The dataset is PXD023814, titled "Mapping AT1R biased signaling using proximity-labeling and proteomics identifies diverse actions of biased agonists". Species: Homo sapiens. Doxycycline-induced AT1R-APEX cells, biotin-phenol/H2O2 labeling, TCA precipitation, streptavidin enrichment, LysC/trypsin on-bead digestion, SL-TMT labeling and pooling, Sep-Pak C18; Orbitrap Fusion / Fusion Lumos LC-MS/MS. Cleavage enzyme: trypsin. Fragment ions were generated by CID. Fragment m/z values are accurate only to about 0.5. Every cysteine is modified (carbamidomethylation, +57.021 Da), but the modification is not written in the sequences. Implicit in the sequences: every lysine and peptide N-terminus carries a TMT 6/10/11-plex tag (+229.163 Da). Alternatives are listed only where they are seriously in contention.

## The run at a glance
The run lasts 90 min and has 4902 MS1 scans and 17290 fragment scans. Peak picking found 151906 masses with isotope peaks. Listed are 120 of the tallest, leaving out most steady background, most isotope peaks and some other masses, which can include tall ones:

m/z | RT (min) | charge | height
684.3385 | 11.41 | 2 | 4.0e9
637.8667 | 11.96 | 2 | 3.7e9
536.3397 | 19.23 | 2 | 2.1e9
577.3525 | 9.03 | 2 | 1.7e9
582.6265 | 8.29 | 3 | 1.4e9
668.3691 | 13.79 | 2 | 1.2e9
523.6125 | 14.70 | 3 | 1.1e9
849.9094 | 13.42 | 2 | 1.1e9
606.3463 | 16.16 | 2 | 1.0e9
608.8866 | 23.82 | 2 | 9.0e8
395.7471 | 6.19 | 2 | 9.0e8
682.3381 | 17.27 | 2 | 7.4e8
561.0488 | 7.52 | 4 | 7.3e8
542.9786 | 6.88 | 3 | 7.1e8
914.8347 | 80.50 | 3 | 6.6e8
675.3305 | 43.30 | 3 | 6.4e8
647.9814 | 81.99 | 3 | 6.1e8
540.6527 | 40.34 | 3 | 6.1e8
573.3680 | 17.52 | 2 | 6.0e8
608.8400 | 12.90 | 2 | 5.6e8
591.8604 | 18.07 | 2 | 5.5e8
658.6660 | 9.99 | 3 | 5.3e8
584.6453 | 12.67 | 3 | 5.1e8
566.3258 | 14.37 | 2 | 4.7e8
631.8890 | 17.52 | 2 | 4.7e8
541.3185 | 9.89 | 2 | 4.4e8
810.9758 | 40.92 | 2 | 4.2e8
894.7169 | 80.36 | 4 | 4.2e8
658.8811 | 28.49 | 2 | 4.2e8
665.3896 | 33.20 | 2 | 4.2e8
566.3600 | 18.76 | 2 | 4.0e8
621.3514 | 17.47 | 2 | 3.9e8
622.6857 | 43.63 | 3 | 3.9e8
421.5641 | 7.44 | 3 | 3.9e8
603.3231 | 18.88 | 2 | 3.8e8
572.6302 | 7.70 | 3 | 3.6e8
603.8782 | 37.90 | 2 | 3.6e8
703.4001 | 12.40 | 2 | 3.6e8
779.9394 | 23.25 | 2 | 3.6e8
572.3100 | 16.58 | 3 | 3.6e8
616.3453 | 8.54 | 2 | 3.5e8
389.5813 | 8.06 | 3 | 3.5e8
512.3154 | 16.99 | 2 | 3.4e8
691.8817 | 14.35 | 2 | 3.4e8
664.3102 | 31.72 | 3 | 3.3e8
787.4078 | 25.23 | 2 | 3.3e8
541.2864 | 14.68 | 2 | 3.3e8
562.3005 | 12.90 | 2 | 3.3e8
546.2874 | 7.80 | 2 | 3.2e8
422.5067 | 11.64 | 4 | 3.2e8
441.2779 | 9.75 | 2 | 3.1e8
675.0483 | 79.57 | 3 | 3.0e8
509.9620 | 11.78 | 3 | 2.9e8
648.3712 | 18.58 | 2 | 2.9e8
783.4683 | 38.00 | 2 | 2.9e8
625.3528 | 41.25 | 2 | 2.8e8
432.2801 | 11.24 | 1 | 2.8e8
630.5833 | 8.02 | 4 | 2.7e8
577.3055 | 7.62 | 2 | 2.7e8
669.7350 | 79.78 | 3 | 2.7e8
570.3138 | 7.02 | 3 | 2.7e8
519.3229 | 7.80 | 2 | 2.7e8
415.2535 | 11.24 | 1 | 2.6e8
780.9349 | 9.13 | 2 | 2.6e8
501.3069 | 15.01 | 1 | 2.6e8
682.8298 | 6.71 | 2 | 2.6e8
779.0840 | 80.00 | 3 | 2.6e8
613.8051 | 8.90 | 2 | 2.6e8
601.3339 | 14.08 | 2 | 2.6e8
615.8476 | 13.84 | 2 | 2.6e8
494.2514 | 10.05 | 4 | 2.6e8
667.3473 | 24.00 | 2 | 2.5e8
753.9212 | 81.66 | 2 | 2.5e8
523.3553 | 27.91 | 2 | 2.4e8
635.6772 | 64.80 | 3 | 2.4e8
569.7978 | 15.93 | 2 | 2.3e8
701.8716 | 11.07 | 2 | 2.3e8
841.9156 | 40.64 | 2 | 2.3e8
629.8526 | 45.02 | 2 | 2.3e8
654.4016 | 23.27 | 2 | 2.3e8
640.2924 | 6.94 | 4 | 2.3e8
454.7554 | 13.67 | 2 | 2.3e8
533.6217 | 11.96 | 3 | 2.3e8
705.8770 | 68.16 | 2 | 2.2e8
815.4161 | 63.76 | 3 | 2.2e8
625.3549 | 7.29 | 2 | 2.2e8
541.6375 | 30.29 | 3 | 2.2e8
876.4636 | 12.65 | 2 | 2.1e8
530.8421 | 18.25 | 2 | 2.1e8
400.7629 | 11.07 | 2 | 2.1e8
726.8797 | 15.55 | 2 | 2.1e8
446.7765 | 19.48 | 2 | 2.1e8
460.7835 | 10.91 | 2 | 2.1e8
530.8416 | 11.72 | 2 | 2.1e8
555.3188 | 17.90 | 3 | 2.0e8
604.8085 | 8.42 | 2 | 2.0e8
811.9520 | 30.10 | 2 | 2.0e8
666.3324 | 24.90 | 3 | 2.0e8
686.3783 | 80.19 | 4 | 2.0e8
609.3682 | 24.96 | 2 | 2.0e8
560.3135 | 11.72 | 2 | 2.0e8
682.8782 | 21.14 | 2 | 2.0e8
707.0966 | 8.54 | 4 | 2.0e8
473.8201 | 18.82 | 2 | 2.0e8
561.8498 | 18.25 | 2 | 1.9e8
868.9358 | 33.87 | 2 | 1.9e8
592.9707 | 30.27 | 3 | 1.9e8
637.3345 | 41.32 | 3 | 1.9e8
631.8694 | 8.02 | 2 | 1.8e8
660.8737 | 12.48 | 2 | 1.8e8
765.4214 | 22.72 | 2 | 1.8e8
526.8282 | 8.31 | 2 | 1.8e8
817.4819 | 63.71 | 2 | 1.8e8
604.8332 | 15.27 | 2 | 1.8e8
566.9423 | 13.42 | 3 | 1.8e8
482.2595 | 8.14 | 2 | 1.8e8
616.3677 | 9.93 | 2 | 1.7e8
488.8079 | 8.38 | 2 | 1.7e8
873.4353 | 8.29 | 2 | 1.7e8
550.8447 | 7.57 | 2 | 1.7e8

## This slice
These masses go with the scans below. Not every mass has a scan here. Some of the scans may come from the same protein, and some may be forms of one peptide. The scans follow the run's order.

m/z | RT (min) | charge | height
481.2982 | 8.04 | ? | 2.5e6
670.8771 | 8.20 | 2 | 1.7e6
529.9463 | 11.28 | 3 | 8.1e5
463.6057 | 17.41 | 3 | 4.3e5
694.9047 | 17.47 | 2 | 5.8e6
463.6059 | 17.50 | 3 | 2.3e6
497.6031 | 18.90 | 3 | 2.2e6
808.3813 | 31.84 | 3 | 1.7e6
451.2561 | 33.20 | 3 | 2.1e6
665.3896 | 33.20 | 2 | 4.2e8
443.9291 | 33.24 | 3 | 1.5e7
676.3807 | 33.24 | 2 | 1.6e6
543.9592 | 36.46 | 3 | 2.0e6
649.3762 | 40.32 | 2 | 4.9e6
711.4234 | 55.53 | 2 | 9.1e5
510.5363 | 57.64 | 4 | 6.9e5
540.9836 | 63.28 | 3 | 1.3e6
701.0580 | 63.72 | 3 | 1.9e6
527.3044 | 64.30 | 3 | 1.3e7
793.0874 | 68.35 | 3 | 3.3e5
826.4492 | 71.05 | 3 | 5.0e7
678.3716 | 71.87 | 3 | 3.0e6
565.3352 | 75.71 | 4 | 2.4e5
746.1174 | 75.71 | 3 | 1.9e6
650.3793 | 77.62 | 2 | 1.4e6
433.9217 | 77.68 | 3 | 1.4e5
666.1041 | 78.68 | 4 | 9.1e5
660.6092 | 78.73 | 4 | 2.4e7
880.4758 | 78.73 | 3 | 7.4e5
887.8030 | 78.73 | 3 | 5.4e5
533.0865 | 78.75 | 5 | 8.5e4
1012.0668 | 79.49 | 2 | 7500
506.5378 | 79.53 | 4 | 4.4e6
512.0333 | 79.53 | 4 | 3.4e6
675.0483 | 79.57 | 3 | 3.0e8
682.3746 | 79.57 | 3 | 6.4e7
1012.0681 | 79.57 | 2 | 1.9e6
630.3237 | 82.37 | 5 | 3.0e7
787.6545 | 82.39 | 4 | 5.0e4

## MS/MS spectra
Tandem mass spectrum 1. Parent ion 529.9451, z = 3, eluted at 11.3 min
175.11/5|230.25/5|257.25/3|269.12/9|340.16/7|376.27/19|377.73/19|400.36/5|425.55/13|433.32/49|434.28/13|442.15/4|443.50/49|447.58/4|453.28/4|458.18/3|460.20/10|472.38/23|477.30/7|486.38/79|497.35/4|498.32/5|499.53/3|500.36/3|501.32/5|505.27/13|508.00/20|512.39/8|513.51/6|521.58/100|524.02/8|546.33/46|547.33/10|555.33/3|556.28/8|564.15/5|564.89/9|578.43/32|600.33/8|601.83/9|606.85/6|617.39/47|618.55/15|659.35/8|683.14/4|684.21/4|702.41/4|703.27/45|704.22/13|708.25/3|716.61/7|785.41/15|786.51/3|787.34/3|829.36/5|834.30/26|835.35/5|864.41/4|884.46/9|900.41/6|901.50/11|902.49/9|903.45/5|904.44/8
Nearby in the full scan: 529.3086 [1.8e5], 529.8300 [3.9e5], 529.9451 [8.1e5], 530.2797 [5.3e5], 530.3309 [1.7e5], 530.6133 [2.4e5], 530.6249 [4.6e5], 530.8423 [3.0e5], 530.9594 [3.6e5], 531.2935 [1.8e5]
Match: DDQDMHALGK (0.99)
Protein: Cordon-bleu protein-like 1 (COBLL1, Q53SF7)
Assigned peaks:
376.27: y1+
433.32: y2+
546.33: y3+
617.39: y4+
377.73: y5++
443.50: y6++
564.89: y8++
460.20: b2+
703.27: b4+
834.30: b5+
486.38: b6++
521.58: b7++
578.43: b8++
606.85: b9++
600.33: y4-NH3+
442.15: b2-H2O+
556.28: y8-NH3++ or y8-H2O++
434.28: y2+ 13C
547.33: y3+ 13C
618.55: y4+ 13C
704.22: b4+ 13C
835.35: b5+ 13C

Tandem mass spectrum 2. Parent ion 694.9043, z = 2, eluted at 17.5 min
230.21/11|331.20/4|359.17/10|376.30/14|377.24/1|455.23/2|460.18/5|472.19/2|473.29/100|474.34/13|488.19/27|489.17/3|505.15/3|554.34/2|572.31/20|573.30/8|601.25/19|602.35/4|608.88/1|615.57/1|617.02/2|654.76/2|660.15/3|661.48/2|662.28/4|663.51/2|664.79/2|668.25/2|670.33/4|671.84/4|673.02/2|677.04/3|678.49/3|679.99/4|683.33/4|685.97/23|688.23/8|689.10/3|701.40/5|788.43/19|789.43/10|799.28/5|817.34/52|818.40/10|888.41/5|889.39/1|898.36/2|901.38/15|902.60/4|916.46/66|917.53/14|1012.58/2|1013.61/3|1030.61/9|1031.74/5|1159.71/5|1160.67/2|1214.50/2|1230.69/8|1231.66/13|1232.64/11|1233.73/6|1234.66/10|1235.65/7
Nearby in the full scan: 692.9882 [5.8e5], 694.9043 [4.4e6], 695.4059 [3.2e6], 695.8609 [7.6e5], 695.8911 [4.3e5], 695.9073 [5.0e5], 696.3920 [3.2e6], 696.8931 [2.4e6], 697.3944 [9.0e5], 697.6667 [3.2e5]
Match: EELSEVPK (0.99)
Protein: Cordon-bleu protein-like 1 (COBLL1, Q53SF7)
Assigned peaks:
376.30: y1+
473.29: y2+
572.31: y3+
701.40: y4+
788.43: y5+
901.38: y6+
1030.61: y7+
359.17: b1+
488.19: b2+
601.25: b3+
688.23: b4+
817.34: b5+
916.46: b6+
455.23: y2-H2O+
554.34: y3-H2O+
683.33: y4-H2O+
1012.58: y7-H2O+
670.33: b4-H2O+
799.28: b5-H2O+
331.20: a1+
460.18: a2+
888.41: a6+
685.97: prec-H2O++
377.24: y1+ 13C
474.34: y2+ 13C
489.17: b2+ 13C
602.35: b3+ 13C
689.10: b4+ 13C
789.43: y5+ 13C
818.40: b5+ 13C
917.53: b6+ 13C
1031.74: y7+ 13C

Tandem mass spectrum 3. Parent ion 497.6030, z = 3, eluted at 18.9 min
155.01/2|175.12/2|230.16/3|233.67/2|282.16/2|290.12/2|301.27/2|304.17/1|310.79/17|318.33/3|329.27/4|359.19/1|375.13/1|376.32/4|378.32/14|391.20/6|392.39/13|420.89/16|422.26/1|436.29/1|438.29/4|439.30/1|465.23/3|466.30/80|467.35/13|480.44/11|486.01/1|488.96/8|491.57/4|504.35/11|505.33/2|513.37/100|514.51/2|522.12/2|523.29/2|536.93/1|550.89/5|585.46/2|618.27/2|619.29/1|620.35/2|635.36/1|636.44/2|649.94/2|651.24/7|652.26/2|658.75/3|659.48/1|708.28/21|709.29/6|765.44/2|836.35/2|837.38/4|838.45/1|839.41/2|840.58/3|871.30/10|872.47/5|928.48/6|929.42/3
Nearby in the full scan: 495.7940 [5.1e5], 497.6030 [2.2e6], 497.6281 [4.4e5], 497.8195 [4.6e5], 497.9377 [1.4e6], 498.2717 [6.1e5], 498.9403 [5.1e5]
Match: VHPGYGFLSER (0.99)
Protein: Pyruvate carboxylase, mitochondrial (PC, P11498)
Assigned peaks:
175.12: y1+
391.20: y3+
504.35: y4+
651.24: y5+
708.28: y6+
871.30: y7+
928.48: y8+
513.37: y9++
329.27: b1+
466.30: b2+
233.67: b2++
282.16: b3++
620.35: b4+
310.79: b4++
392.39: b5++
840.58: b6+
420.89: b6++
550.89: b8++
438.29: a2+
467.35: b2+ 13C
505.33: y4+ 13C
652.26: y5+ 13C
709.29: y6+ 13C
872.47: y7+ 13C
929.42: y8+ 13C

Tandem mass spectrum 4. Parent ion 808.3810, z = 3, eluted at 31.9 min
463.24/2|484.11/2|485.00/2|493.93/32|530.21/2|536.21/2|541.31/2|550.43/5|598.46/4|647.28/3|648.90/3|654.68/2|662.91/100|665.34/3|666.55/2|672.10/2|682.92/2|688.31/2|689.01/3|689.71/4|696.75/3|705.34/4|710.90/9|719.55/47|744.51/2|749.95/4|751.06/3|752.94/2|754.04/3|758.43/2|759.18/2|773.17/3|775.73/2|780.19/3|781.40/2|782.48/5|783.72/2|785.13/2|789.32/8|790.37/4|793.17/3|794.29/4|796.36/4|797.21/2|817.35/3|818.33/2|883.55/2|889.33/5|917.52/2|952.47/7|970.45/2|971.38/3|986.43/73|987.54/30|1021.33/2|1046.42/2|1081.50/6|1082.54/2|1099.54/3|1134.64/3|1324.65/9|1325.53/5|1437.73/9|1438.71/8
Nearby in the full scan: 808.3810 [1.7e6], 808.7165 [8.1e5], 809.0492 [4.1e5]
Match: SGNSDVYENEIPGGQYTNLH (0.90)
Protein: Pyruvate carboxylase, mitochondrial (PC, P11498)
Assigned peaks:
647.28: y5+
889.33: y8+
986.43: y9+
493.93: y9++
1099.54: y10+
550.43: y10++
789.32: b6+
952.47: b7+
1081.50: b8+
662.91: b10++
1437.73: b11+
719.55: b11++
796.36: b13++
1134.64: b19++
758.43: y6-NH3+
1324.65: b10+ or y12-H2O+
790.37: b6+ 13C
987.54: y9+ 13C
1438.71: b11+ 13C

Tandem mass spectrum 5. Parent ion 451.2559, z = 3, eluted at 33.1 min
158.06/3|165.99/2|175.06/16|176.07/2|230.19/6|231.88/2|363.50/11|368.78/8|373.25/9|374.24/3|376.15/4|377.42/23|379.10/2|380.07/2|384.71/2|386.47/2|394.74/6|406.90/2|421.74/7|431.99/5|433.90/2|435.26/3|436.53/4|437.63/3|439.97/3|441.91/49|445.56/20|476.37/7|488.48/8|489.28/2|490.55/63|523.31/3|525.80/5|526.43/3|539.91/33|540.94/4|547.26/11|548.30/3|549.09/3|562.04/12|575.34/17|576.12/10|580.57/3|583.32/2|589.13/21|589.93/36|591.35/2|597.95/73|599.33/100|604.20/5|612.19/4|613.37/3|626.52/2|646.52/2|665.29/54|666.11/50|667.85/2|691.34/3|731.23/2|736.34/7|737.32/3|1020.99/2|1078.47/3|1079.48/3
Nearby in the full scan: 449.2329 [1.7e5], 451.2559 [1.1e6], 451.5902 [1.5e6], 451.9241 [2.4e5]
Match: FIGPSPEVVR plus a sodium ion in place of a proton (+21.982 Da), site not determined (0.90)
Protein: Pyruvate carboxylase, mitochondrial (PC, P11498)
Assigned peaks:
175.06: y1+
373.25: y3+
431.99: y8++
488.48: y9++
377.42: b1+
547.26: b3+
490.55: b7++
1078.47: b8+
539.91: b8++
589.13: b9++
158.06: y1-NH3+
445.56: prec-H2O+++
374.24: y3+ 13C
548.30: b3+ 13C

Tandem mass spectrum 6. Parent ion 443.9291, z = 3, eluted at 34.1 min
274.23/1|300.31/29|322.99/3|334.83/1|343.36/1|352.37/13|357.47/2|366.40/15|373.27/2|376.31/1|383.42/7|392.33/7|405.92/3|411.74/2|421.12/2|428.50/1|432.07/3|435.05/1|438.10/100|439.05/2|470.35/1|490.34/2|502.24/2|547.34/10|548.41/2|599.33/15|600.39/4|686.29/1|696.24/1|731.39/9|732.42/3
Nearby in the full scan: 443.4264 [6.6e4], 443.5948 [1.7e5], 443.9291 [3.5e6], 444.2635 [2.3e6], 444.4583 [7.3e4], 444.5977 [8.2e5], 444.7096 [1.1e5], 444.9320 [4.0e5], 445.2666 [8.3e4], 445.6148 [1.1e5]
Match: FIGPSPEVVR (0.99)
Protein: Pyruvate carboxylase, mitochondrial (PC, P11498)
Assigned peaks:
502.24: y4+
599.33: y5+
300.31: y5++
392.33: y7++
490.34: b2+
547.34: b3+
731.39: b5+
366.40: b5++
405.92: b6-H2O++
438.10: prec-H2O+++
548.41: b3+ 13C
600.39: y5+ 13C
732.42: b5+ 13C

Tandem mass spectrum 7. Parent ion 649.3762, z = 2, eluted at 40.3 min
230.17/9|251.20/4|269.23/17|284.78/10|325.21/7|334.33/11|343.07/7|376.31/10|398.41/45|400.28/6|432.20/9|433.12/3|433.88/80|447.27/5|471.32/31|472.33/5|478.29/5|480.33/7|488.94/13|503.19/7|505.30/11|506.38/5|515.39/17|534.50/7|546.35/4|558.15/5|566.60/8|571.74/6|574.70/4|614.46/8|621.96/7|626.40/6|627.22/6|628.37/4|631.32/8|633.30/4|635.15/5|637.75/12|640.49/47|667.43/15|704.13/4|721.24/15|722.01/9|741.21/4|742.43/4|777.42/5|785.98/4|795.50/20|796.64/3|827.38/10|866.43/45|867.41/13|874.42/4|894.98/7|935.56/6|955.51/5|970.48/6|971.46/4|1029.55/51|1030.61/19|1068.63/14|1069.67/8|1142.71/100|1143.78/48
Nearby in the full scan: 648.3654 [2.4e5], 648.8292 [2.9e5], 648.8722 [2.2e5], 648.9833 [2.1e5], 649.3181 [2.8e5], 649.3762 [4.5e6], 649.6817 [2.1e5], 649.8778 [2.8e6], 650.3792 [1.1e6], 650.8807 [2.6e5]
Match: GLAPVQAYLH (0.99)
Protein: Pyruvate carboxylase, mitochondrial (PC, P11498)
Assigned peaks:
269.23: y2+
432.20: y3+
503.19: y4+
631.32: y5+
827.38: y7+
400.28: b2+
471.32: b3+
667.43: b5+
795.50: b6+
866.43: b7+
1029.55: b8+
1142.71: b9+
251.20: y2-H2O+
777.42: b6-H2O+
640.49: prec-H2O++
433.12: y3+ 13C
472.33: b3+ 13C
796.64: b6+ 13C
867.41: b7+ 13C
1030.61: b8+ 13C
1143.78: b9+ 13C

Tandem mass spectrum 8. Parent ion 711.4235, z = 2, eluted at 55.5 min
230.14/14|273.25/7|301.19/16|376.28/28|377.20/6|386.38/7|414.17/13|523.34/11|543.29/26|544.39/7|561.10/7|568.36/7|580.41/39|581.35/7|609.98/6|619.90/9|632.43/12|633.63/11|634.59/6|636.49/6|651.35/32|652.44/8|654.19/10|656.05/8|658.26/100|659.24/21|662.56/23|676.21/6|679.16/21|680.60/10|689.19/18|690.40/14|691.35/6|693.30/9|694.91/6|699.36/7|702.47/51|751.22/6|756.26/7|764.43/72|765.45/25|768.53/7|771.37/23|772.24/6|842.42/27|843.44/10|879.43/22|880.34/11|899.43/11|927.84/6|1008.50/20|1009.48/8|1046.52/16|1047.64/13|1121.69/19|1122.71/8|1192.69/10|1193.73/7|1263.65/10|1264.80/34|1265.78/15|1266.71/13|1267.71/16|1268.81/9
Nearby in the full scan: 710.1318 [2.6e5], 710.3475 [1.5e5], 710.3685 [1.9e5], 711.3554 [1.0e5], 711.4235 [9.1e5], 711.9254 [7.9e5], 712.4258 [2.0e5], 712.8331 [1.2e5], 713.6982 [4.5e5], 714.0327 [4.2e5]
Match: ALEDLAGFK (0.50) / AIEDLAGFK (0.50)
Protein: Proliferation marker protein Ki-67 (MKI67, P46013)
Assigned peaks (top candidate):
376.28: y1+
523.34: y2+
580.41: y3+
651.35: y4+
764.43: y5+
879.43: y6+
1008.50: y7+
1121.69: y8+
301.19: b1+
414.17: b2+
543.29: b3+
658.26: b4+
771.37: b5+
842.42: b6+
899.43: b7+
1046.52: b8+
273.25: a1+
386.38: a2+
702.47: prec-H2O++
377.20: y1+ 13C
544.39: b3+ 13C
581.35: y3+ 13C
652.44: y4+ 13C
659.24: b4+ 13C
765.45: y5+ 13C
772.24: b5+ 13C
843.44: b6+ 13C
880.34: y6+ 13C
1009.48: y7+ 13C
1047.64: b8+ 13C
1122.71: y8+ 13C

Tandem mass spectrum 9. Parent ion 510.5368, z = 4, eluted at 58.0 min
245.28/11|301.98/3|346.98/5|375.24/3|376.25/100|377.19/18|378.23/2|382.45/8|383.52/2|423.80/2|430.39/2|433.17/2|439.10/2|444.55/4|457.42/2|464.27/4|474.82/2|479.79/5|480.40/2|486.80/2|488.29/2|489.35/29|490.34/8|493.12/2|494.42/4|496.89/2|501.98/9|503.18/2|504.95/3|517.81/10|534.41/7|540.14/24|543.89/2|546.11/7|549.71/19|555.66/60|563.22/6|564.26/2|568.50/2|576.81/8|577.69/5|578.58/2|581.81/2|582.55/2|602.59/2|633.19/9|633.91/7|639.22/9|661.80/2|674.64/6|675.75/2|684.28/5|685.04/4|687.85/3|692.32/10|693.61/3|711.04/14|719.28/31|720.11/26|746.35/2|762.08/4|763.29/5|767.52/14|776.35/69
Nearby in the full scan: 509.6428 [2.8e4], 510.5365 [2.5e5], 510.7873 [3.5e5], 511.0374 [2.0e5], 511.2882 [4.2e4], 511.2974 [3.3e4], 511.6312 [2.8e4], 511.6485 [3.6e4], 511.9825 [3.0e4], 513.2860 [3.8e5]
Match: AYVEANQM[Oxidation]LGDLIK (0.99)
Protein: Pyruvate carboxylase, mitochondrial (PC, P11498)
Assigned peaks:
376.25: y1+
489.35: y2+
245.28: y2++
517.81: y7++
581.81: y8++
639.22: y9++
464.27: b2+
563.22: b3+
692.32: b4+
763.29: b5+
633.19: b9++
719.28: b11++
776.35: b12++
377.19: y1+ 13C
490.34: y2+ 13C
564.26: b3+ 13C

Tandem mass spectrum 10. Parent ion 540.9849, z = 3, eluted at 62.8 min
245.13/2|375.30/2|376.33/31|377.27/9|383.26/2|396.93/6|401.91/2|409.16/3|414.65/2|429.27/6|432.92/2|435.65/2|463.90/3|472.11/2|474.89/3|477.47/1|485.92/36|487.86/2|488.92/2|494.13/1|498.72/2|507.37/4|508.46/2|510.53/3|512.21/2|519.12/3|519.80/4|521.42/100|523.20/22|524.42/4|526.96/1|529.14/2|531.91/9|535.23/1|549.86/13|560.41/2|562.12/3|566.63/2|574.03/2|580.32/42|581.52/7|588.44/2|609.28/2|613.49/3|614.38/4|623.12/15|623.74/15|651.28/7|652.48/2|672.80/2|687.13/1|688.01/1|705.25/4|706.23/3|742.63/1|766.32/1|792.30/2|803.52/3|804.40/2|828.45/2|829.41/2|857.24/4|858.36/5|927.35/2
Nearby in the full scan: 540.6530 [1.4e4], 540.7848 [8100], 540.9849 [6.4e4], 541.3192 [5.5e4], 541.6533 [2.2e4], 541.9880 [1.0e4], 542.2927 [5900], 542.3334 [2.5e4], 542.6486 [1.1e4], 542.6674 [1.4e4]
Match: AQALEDLAGFK (0.50) / AQAIEDLAGFK (0.50)
Protein: Proliferation marker protein Ki-67 (MKI67, P46013)
Assigned peaks (top candidate):
376.33: y1+
523.20: y2+
580.32: y3+
651.28: y4+
613.49: b4+
857.24: b6+
485.92: b7++
521.42: b8++
549.86: b9++
623.12: b10++
377.27: y1+ 13C
581.52: y3+ 13C

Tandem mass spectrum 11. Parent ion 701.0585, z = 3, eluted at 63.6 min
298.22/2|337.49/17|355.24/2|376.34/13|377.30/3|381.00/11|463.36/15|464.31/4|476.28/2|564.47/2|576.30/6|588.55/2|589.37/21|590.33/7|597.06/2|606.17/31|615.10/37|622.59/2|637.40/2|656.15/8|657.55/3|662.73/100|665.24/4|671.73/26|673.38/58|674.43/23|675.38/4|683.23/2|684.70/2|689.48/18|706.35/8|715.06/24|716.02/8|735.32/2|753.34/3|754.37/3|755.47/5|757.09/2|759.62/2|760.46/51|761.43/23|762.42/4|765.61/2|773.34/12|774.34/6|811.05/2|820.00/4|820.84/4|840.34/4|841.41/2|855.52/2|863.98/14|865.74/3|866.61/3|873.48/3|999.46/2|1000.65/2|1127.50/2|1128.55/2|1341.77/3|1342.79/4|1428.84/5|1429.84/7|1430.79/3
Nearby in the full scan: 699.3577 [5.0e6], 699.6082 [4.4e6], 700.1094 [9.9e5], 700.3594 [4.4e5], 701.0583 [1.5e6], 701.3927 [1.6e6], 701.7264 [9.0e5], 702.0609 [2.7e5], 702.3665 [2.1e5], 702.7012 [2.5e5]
Match: DMLPSPEQTLSPLSK (0.99)
Protein: Cordon-bleu protein-like 1 (COBLL1, Q53SF7)
Assigned peaks:
376.34: y1+
463.36: y2+
576.30: y3+
673.38: y4+
337.49: y4++
760.46: y5+
381.00: y5++
873.48: y6+
757.09: y12++
476.28: b2+
589.37: b3+
773.34: b5+
999.46: b7+
1127.50: b8+
564.47: b8++
615.10: b9++
1341.77: b10+
671.73: b10++
1428.84: b11+
715.06: b11++
820.00: b13++
855.52: y6-H2O+
755.47: b5-H2O+
606.17: b9-H2O++
662.73: b10-H2O++
706.35: b11-H2O++ or b11-NH3++
377.30: y1+ 13C
464.31: y2+ 13C
590.33: b3+ 13C
674.43: y4+ 13C
761.43: y5+ 13C
774.34: b5+ 13C

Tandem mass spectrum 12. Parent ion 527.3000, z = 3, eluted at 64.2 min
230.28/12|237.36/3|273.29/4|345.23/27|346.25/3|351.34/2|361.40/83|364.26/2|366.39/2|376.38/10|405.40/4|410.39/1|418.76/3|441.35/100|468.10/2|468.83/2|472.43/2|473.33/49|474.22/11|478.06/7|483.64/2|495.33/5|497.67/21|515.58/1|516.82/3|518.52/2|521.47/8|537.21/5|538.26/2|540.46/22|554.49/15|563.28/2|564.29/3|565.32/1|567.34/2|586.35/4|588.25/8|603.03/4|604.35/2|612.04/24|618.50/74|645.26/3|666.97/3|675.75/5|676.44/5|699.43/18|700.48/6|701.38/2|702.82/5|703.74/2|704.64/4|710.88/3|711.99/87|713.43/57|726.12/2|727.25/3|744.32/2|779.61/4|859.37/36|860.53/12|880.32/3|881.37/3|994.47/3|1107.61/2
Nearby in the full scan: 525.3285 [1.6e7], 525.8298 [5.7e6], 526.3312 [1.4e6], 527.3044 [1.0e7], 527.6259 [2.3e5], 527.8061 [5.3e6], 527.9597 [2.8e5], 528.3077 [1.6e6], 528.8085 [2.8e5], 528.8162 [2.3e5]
Match: DWNVDLIPK plus a sodium ion in place of a proton (+21.982 Da), site not determined (0.90)
Protein: Rab GDP dissociation inhibitor beta (GDI2, P50395) (or a close relative)
Assigned peaks:
376.38: y1+
473.33: y2+
237.36: y2++
586.35: y3+
699.43: y4+
418.76: y5++
618.50: y8++
345.23: b1+
645.26: b3+
744.32: b4+
441.35: b5++
994.47: b6+
497.67: b6++
1107.61: b7+
554.49: b7++
603.03: b8++
474.22: y2+ 13C
700.48: y4+ 13C

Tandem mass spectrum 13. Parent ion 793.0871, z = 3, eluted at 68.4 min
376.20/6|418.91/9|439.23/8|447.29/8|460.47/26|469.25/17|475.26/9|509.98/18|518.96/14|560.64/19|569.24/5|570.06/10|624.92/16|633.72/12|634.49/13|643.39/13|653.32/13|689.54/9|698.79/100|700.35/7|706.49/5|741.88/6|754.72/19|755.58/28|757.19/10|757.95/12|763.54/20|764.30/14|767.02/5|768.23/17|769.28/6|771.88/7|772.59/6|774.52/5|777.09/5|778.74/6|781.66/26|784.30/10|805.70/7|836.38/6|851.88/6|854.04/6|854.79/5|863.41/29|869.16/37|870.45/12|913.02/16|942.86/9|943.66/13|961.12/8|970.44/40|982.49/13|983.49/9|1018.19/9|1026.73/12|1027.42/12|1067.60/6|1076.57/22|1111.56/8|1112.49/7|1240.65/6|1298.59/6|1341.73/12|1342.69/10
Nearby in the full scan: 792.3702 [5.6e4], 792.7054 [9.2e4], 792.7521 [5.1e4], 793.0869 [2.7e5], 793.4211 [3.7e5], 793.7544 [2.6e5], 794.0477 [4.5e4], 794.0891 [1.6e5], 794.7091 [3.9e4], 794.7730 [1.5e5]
Match: LQVEHTVTEEITDVDLVHA (0.99)
Protein: Pyruvate carboxylase, mitochondrial (PC, P11498)
Assigned peaks:
439.23: y4+
653.32: y6+
768.23: y7+
869.16: y8+
982.49: y9+
1111.56: y10+
1240.65: y11+
1341.73: y12+
836.38: b5+
418.91: b5++
469.25: b6++
518.96: b7++
569.24: b8++
633.72: b9++
698.79: b10++
754.72: b11++
805.70: b12++
863.41: b13++
970.44: b15++
1026.73: b16++
1076.57: b17++
763.54: b18+++
624.92: b9-H2O++
854.04: b13-H2O++
961.12: b15-H2O++
1018.19: y18++ or b16-NH3++
769.28: y7+ 13C
983.49: y9+ 13C
1342.69: y12+ 13C

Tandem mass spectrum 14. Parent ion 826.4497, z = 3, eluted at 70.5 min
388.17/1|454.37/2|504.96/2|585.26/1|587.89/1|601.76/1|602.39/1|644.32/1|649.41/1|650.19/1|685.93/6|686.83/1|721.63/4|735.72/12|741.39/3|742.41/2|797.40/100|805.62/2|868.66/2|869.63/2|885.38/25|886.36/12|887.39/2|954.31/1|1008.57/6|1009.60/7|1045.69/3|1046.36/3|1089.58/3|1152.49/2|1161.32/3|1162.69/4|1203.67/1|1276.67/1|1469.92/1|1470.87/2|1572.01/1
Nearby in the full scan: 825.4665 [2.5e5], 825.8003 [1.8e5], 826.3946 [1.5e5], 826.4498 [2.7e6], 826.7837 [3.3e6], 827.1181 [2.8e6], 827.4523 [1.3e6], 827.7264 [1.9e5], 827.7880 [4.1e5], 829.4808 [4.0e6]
Match: none found

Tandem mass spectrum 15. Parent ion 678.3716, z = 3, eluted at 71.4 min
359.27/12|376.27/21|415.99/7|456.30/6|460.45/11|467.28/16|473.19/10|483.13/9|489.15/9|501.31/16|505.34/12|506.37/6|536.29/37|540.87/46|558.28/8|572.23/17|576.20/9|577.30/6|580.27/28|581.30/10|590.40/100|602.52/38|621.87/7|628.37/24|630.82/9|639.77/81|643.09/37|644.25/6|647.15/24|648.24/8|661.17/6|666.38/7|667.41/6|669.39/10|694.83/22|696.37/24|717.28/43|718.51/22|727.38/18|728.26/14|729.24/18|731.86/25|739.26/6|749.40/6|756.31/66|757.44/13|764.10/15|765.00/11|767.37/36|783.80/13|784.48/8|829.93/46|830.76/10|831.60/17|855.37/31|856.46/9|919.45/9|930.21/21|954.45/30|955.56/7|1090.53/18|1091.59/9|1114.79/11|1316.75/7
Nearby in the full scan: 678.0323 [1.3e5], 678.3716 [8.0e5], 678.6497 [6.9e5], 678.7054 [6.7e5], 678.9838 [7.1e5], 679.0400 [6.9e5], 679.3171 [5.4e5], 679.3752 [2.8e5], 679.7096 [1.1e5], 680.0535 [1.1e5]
Match: ILGDQYGNILHLYER (0.99)
Protein: Pyruvate carboxylase, mitochondrial (PC, P11498)
Assigned peaks:
467.28: y3+
580.27: y4+
717.28: y5+
359.27: y5++
415.99: y6++
639.77: y10++
456.30: b2+
628.37: b4+
756.31: b5+
919.45: b6+
1090.53: b8+
602.52: b9++
1316.75: b10+
727.38: b11++
783.80: b12++
930.21: b14++
581.30: y4+ 13C
757.44: b5+ 13C
1091.59: b8+ 13C

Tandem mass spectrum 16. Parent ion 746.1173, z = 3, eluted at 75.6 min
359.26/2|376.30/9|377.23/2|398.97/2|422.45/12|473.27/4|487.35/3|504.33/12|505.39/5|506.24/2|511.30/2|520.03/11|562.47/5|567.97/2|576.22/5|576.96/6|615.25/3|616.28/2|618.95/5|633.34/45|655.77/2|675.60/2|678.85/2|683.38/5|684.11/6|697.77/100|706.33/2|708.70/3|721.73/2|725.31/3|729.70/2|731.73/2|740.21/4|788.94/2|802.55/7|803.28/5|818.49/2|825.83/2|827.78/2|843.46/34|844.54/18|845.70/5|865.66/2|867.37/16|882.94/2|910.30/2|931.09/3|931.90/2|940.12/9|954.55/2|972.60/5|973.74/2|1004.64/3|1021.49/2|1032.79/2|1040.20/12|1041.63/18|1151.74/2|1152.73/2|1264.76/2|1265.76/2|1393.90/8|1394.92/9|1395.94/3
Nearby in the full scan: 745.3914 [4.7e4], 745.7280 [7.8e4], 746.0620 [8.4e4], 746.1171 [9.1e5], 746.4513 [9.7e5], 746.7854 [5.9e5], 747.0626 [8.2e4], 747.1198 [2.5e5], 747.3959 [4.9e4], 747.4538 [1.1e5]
Match: EIRPALELLEPIEQK (0.99)
Protein: Rab GDP dissociation inhibitor beta (GDI2, P50395)
Assigned peaks:
376.30: y1+
504.33: y2+
633.34: y3+
843.46: y5+
422.45: y5++
972.60: y6+
725.31: b4+
520.03: b7++
1151.74: b8+
1264.76: b9+
1393.90: b10+
697.77: b10++
802.55: b12++
867.37: b13++
487.35: y2-NH3+
954.55: y6-H2O+
740.21: prec-H2O+++
377.23: y1+ 13C
505.39: y2+ 13C
844.54: y5+ 13C
973.74: y6+ 13C
1152.73: b8+ 13C

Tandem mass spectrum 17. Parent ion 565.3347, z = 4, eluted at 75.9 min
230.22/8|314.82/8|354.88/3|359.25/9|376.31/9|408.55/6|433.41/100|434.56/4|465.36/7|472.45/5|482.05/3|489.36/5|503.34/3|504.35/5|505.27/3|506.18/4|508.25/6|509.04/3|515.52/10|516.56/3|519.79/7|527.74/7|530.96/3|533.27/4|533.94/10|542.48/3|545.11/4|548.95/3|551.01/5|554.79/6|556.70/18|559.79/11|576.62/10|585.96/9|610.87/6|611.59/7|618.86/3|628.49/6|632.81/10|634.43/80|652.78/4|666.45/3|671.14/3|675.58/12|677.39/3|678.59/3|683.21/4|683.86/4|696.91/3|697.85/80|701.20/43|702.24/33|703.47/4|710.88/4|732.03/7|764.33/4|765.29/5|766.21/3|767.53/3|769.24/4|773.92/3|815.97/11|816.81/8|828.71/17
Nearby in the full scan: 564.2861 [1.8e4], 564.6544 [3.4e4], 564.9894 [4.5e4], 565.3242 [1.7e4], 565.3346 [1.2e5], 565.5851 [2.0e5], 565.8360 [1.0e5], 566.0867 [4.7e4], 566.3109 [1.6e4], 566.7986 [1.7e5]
Against scan 16, this peptide measures about 21.98 Da heavier. Recurring here: that scan's b10++, y1+ and y2+. Moved by the same mass, divided by the ion's charge: that scan's y5++ to 433.41.
Match: EIRPALELLEPIEQK with a sodium ion in place of a proton (+21.982 Da); the site is not settled (0.90)
Protein: Rab GDP dissociation inhibitor beta (GDI2, P50395)
Assigned peaks:
376.31: y1+
504.35: y2+
433.41: y5++
675.58: y9++
815.97: y12++
634.43: y14+++
359.25: b1+
628.49: b3+
576.62: b8++
632.81: b9++
697.85: b10++

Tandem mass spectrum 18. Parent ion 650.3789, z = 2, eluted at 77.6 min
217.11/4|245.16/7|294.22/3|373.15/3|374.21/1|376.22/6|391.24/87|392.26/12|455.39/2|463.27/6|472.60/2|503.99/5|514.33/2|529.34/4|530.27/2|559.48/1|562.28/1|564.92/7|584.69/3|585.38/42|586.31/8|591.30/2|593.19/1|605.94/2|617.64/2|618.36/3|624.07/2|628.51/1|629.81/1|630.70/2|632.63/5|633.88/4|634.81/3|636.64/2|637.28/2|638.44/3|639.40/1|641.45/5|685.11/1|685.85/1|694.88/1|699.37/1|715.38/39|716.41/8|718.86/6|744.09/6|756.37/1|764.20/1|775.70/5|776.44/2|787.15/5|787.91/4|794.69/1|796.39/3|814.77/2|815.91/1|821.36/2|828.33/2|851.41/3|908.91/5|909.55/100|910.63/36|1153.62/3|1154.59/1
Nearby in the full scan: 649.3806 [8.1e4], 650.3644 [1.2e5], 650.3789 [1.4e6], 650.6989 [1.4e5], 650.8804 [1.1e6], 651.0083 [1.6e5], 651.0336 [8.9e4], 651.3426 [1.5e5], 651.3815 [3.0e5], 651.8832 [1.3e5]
Match: ELIPNIPFQ (0.99)
Protein: Pyruvate carboxylase, mitochondrial (PC, P11498)
Assigned peaks:
294.22: y2+
391.24: y3+
618.36: y5+
715.38: y6+
585.38: b3+
796.39: b5+
909.55: b6+
1153.62: b8+
373.15: y3-H2O+
641.45: prec-H2O++
392.26: y3+ 13C
586.31: b3+ 13C
716.41: y6+ 13C
910.63: b6+ 13C
1154.59: b8+ 13C

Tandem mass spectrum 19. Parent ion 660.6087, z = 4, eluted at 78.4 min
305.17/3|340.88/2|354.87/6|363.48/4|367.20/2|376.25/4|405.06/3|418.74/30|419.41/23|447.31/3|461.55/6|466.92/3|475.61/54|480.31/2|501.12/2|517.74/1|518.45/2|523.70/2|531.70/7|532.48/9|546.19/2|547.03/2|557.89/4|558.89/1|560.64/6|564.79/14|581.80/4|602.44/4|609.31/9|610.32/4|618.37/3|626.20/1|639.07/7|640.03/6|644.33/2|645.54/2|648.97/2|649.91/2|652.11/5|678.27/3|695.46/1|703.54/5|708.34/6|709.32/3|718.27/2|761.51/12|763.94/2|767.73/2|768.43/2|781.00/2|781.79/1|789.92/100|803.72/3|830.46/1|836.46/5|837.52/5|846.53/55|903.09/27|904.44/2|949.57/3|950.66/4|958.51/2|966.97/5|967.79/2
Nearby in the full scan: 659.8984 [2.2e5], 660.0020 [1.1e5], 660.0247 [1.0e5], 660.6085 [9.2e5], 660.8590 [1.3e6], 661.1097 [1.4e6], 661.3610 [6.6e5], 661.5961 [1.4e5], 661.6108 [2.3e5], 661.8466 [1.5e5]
Match: HIEVQILGDQYGNILHLYER (0.99)
Protein: Pyruvate carboxylase, mitochondrial (PC, P11498)
Assigned peaks:
703.54: y11++
609.31: b3+
708.34: b4+
836.46: b5+
418.74: b5++
949.57: b6+
475.61: b6++
610.32: b3+ 13C
709.32: b4+ 13C

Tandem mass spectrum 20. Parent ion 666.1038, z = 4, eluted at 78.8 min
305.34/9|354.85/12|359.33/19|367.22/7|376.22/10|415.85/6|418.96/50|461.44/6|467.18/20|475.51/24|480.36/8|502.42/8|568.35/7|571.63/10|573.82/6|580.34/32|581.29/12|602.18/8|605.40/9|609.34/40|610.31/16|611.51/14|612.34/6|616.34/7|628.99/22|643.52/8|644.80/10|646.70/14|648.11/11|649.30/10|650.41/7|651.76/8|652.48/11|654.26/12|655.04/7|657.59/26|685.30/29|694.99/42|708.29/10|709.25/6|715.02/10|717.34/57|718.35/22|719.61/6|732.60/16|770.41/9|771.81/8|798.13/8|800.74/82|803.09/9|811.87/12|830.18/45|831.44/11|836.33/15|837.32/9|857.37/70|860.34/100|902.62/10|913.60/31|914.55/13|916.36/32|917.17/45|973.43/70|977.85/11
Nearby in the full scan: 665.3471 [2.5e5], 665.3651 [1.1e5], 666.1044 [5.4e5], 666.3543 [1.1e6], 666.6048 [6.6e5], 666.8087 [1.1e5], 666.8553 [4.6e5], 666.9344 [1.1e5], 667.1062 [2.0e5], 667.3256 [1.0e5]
Against scan 19, the neutral mass is about 21.98 Da heavier. The peaks in common include scan 19's b3+, b5++ and b6++.
Match: HIEVQILGDQYGNILHLYER + a sodium ion in place of a proton (+21.982 Da) (site open) (0.90)
Protein: Pyruvate carboxylase, mitochondrial (PC, P11498)
Assigned peaks:
467.18: y3+
580.34: y4+
717.34: y5+
359.33: y5++
415.85: y6++
771.81: y12++
800.74: y13++
857.37: y14++
913.60: y15++
685.30: y17+++
367.22: b1+
480.36: b2+
609.34: b3+
305.34: b3++
354.85: b4++
418.96: b5++
475.51: b6++
628.99: b9++
803.09: b12++
860.34: b13++
916.36: b14++
973.43: b15++
610.31: b3+ 13C
718.35: y5+ 13C

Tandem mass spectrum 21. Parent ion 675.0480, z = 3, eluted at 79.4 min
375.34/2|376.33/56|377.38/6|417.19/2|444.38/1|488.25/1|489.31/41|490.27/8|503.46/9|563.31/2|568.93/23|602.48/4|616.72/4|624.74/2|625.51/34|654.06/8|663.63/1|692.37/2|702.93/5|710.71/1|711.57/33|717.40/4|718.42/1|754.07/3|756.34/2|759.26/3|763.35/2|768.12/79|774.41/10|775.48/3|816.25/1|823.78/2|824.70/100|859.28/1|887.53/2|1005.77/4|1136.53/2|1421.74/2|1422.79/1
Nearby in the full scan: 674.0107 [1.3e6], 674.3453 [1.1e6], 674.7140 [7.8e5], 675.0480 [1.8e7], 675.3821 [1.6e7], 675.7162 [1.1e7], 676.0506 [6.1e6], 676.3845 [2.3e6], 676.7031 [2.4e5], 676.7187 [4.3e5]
Relative to scan 9, the neutral mass is about 16.00 Da lighter. Recurring here: scan 9's b3+, b4+, b5+, y1+ and y2+. Shifted by that mass, divided by the ion's charge: that scan's b9++ to 625.51, b11++ to 711.57, b12++ to 768.12.
Match: AYVEANQMLGDLIK (0.99)
Protein: Pyruvate carboxylase, mitochondrial (PC, P11498)
Assigned peaks:
376.33: y1+
489.31: y2+
602.48: y3+
717.40: y4+
774.41: y5+
887.53: y6+
563.31: b3+
692.37: b4+
763.35: b5+
503.46: b7++
1136.53: b8+
568.93: b8++
625.51: b9++
654.06: b10++
1421.74: b11+
711.57: b11++
768.12: b12++
824.70: b13++
377.38: y1+ 13C
490.27: y2+ 13C
718.42: y4+ 13C
775.48: y5+ 13C
1422.79: b11+ 13C

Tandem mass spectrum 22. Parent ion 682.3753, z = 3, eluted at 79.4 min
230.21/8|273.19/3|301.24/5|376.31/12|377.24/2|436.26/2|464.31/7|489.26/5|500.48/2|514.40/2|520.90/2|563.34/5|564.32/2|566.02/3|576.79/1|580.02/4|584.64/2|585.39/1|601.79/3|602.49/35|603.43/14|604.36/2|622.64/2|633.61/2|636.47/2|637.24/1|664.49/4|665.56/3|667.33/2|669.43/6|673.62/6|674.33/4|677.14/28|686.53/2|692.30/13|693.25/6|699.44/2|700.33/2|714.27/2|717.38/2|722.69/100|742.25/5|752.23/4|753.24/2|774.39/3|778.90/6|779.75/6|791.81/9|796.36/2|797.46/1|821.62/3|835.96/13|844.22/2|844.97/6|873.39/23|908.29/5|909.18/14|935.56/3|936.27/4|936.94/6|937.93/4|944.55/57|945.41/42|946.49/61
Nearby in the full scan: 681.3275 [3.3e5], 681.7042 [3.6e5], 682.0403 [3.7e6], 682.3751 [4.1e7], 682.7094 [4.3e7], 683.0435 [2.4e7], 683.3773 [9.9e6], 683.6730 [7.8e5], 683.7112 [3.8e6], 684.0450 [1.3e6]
Against scan 21, the neutral mass is about 21.98 Da heavier. Shared peaks include scan 21's b3+, b4+, y1+ and y3+. Shifted by that mass, divided by the ion's charge: that scan's b11++ to 722.69, b12++ to 778.90.
Match: AYVEANQMLGDLIK plus a sodium ion in place of a proton (+21.982 Da), site not determined (0.90)
Protein: Pyruvate carboxylase, mitochondrial (PC, P11498)
Assigned peaks:
376.31: y1+
602.49: y3+
520.90: y7++
791.81: y12++
873.39: y13++
301.24: b1+
464.31: b2+
563.34: b3+
692.30: b4+
722.69: b11++
778.90: b12++
377.24: y1+ 13C
564.32: b3+ 13C
603.43: y3+ 13C
693.25: b4+ 13C

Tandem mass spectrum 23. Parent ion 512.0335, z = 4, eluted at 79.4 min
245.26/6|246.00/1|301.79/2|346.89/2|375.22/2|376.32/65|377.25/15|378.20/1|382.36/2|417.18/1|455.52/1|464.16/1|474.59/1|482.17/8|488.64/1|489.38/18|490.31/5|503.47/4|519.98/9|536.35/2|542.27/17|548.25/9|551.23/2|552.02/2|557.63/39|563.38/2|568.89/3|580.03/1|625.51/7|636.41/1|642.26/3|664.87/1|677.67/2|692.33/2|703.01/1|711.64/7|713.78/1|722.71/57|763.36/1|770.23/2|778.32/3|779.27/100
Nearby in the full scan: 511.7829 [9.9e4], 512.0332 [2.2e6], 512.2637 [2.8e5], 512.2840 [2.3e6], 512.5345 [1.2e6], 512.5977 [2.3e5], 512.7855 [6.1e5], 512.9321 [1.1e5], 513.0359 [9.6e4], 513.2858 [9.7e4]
Same neutral mass as scan 22, in a different charge state and at about the same time. Recurring here: scan 22's b3+, b4+, b11++, b12++ and y1+.
Match: AYVEANQMLGDLIK, carrying a sodium ion in place of a proton (+21.982 Da) at an undetermined site (0.90)
Protein: Pyruvate carboxylase, mitochondrial (PC, P11498)
Assigned peaks:
376.32: y1+
489.38: y2+
245.26: y2++
677.67: y10++
563.38: b3+
692.33: b4+
503.47: b7++
568.89: b8++
625.51: b9++
722.71: b11++
779.27: b12++
377.25: y1+ 13C
490.31: y2+ 13C

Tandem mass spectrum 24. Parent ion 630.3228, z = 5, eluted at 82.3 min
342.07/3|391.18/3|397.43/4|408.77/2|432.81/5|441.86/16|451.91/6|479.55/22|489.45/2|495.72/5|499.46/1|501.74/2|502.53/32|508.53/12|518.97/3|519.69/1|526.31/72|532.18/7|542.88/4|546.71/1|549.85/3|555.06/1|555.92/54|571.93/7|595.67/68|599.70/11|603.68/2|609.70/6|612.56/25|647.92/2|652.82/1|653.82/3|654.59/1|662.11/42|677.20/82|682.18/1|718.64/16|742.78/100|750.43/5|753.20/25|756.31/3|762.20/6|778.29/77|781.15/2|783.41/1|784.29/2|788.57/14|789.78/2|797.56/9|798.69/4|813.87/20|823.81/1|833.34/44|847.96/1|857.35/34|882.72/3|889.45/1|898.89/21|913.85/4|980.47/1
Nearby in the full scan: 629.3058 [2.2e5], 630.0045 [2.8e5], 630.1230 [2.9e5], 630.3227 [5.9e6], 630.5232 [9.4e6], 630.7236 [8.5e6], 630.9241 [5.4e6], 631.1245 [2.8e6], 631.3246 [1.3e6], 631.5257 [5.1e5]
Match: HGEEVTPEDVLSAAMYPDVFAHFK (0.99)
Protein: Pyruvate carboxylase, mitochondrial (PC, P11498)
Assigned peaks:
489.45: y6++
595.67: y8++
677.20: y9++
813.87: y12++
857.35: y13++
391.18: b5++
441.86: b6++
612.56: b9++
662.11: b10++
718.64: b11++
797.56: b13++
833.34: b14++
898.89: b15++
788.57: b13-H2O++

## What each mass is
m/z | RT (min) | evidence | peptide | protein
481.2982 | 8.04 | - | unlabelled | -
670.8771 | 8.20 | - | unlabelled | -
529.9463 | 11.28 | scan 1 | DDQDMHALGK | COBLL1
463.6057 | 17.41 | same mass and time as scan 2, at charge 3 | EELSEVPK | COBLL1
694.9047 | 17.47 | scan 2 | EELSEVPK | COBLL1
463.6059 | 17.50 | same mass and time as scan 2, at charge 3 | EELSEVPK | COBLL1
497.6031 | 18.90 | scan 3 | VHPGYGFLSER | PC
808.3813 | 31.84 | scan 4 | SGNSDVYENEIPGGQYTNLH | PC
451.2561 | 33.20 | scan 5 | FIGPSPEVVR, carrying a sodium ion in place of a proton (+21.982 Da) at an undetermined site | PC
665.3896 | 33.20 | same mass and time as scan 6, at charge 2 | FIGPSPEVVR | PC
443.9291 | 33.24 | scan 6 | FIGPSPEVVR | PC
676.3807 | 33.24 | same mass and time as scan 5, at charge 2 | FIGPSPEVVR with a sodium ion in place of a proton (+21.982 Da); the site is not settled | PC
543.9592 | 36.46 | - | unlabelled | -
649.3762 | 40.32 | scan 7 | GLAPVQAYLH | PC
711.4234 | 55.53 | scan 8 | ALEDLAGFK (I or L uncertain) | MKI67
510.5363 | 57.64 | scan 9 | AYVEANQM[Oxidation]LGDLIK | PC
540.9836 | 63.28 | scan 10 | AQALEDLAGFK (I or L uncertain) | MKI67
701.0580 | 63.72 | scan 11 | DMLPSPEQTLSPLSK | COBLL1
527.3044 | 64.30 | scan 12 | DWNVDLIPK, carrying a sodium ion in place of a proton (+21.982 Da) at an undetermined site | GDI2 (or a close relative)
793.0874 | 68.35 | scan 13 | LQVEHTVTEEITDVDLVHA | PC
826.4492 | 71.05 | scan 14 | unlabelled | -
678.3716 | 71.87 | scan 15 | ILGDQYGNILHLYER | PC
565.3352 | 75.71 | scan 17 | EIRPALELLEPIEQK + a sodium ion in place of a proton (+21.982 Da) (site open) | GDI2
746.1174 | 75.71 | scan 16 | EIRPALELLEPIEQK | GDI2
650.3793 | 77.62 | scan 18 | ELIPNIPFQ | PC
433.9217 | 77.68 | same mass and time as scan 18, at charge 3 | ELIPNIPFQ | PC
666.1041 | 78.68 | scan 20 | HIEVQILGDQYGNILHLYER with a sodium ion in place of a proton (+21.982 Da); the site is not settled | PC
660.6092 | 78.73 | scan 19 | HIEVQILGDQYGNILHLYER | PC
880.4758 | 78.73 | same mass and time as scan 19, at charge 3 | HIEVQILGDQYGNILHLYER | PC
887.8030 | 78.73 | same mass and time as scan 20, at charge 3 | HIEVQILGDQYGNILHLYER with a sodium ion in place of a proton (+21.982 Da) (unlocalised) | PC
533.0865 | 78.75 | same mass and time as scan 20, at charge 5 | HIEVQILGDQYGNILHLYER + a sodium ion in place of a proton (+21.982 Da) (site open) | PC
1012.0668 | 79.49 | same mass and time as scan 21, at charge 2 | AYVEANQMLGDLIK | PC
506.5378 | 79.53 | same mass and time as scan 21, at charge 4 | AYVEANQMLGDLIK | PC
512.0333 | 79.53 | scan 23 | AYVEANQMLGDLIK with a sodium ion in place of a proton (+21.982 Da) (unlocalised) | PC
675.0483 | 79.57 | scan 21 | AYVEANQMLGDLIK | PC
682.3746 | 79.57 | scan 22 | AYVEANQMLGDLIK with a sodium ion in place of a proton (+21.982 Da) (unlocalised) | PC
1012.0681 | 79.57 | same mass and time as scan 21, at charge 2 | AYVEANQMLGDLIK | PC
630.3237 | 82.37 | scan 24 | HGEEVTPEDVLSAAMYPDVFAHFK | PC
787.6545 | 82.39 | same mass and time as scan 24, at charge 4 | HGEEVTPEDVLSAAMYPDVFAHFK | PC

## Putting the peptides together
- Scans 1, 2 and 11: 3 peptides of Cordon-bleu protein-like 1 (COBLL1, Q53SF7). These scans cover residues 424-431, 757-766 and 907-921 of its 1128 residues.
- Scans 3, 4, 5, 6, 7, 9, 13, 15, 18, 19, 20, 21, 22, 23 and 24: 10 peptides of Pyruvate carboxylase, mitochondrial (PC, P11498). These scans cover residues 89-98, 114-124, 138-147, 244-263, 329-347, 632-640, 856-875, 893-906 and 998-1021 of its 1178 residues.
- Scans 8 and 10: 2 peptides of Proliferation marker protein Ki-67 (MKI67, P46013). These scans cover residues 1218-1228 of its 3256 residues.
- Scans 12, 16 and 17: 2 peptides of Rab GDP dissociation inhibitor beta (GDI2, P50395). These scans cover residues 71-79 and 365-379 of its 445 residues. 1 of the peptides could also come from a close relative.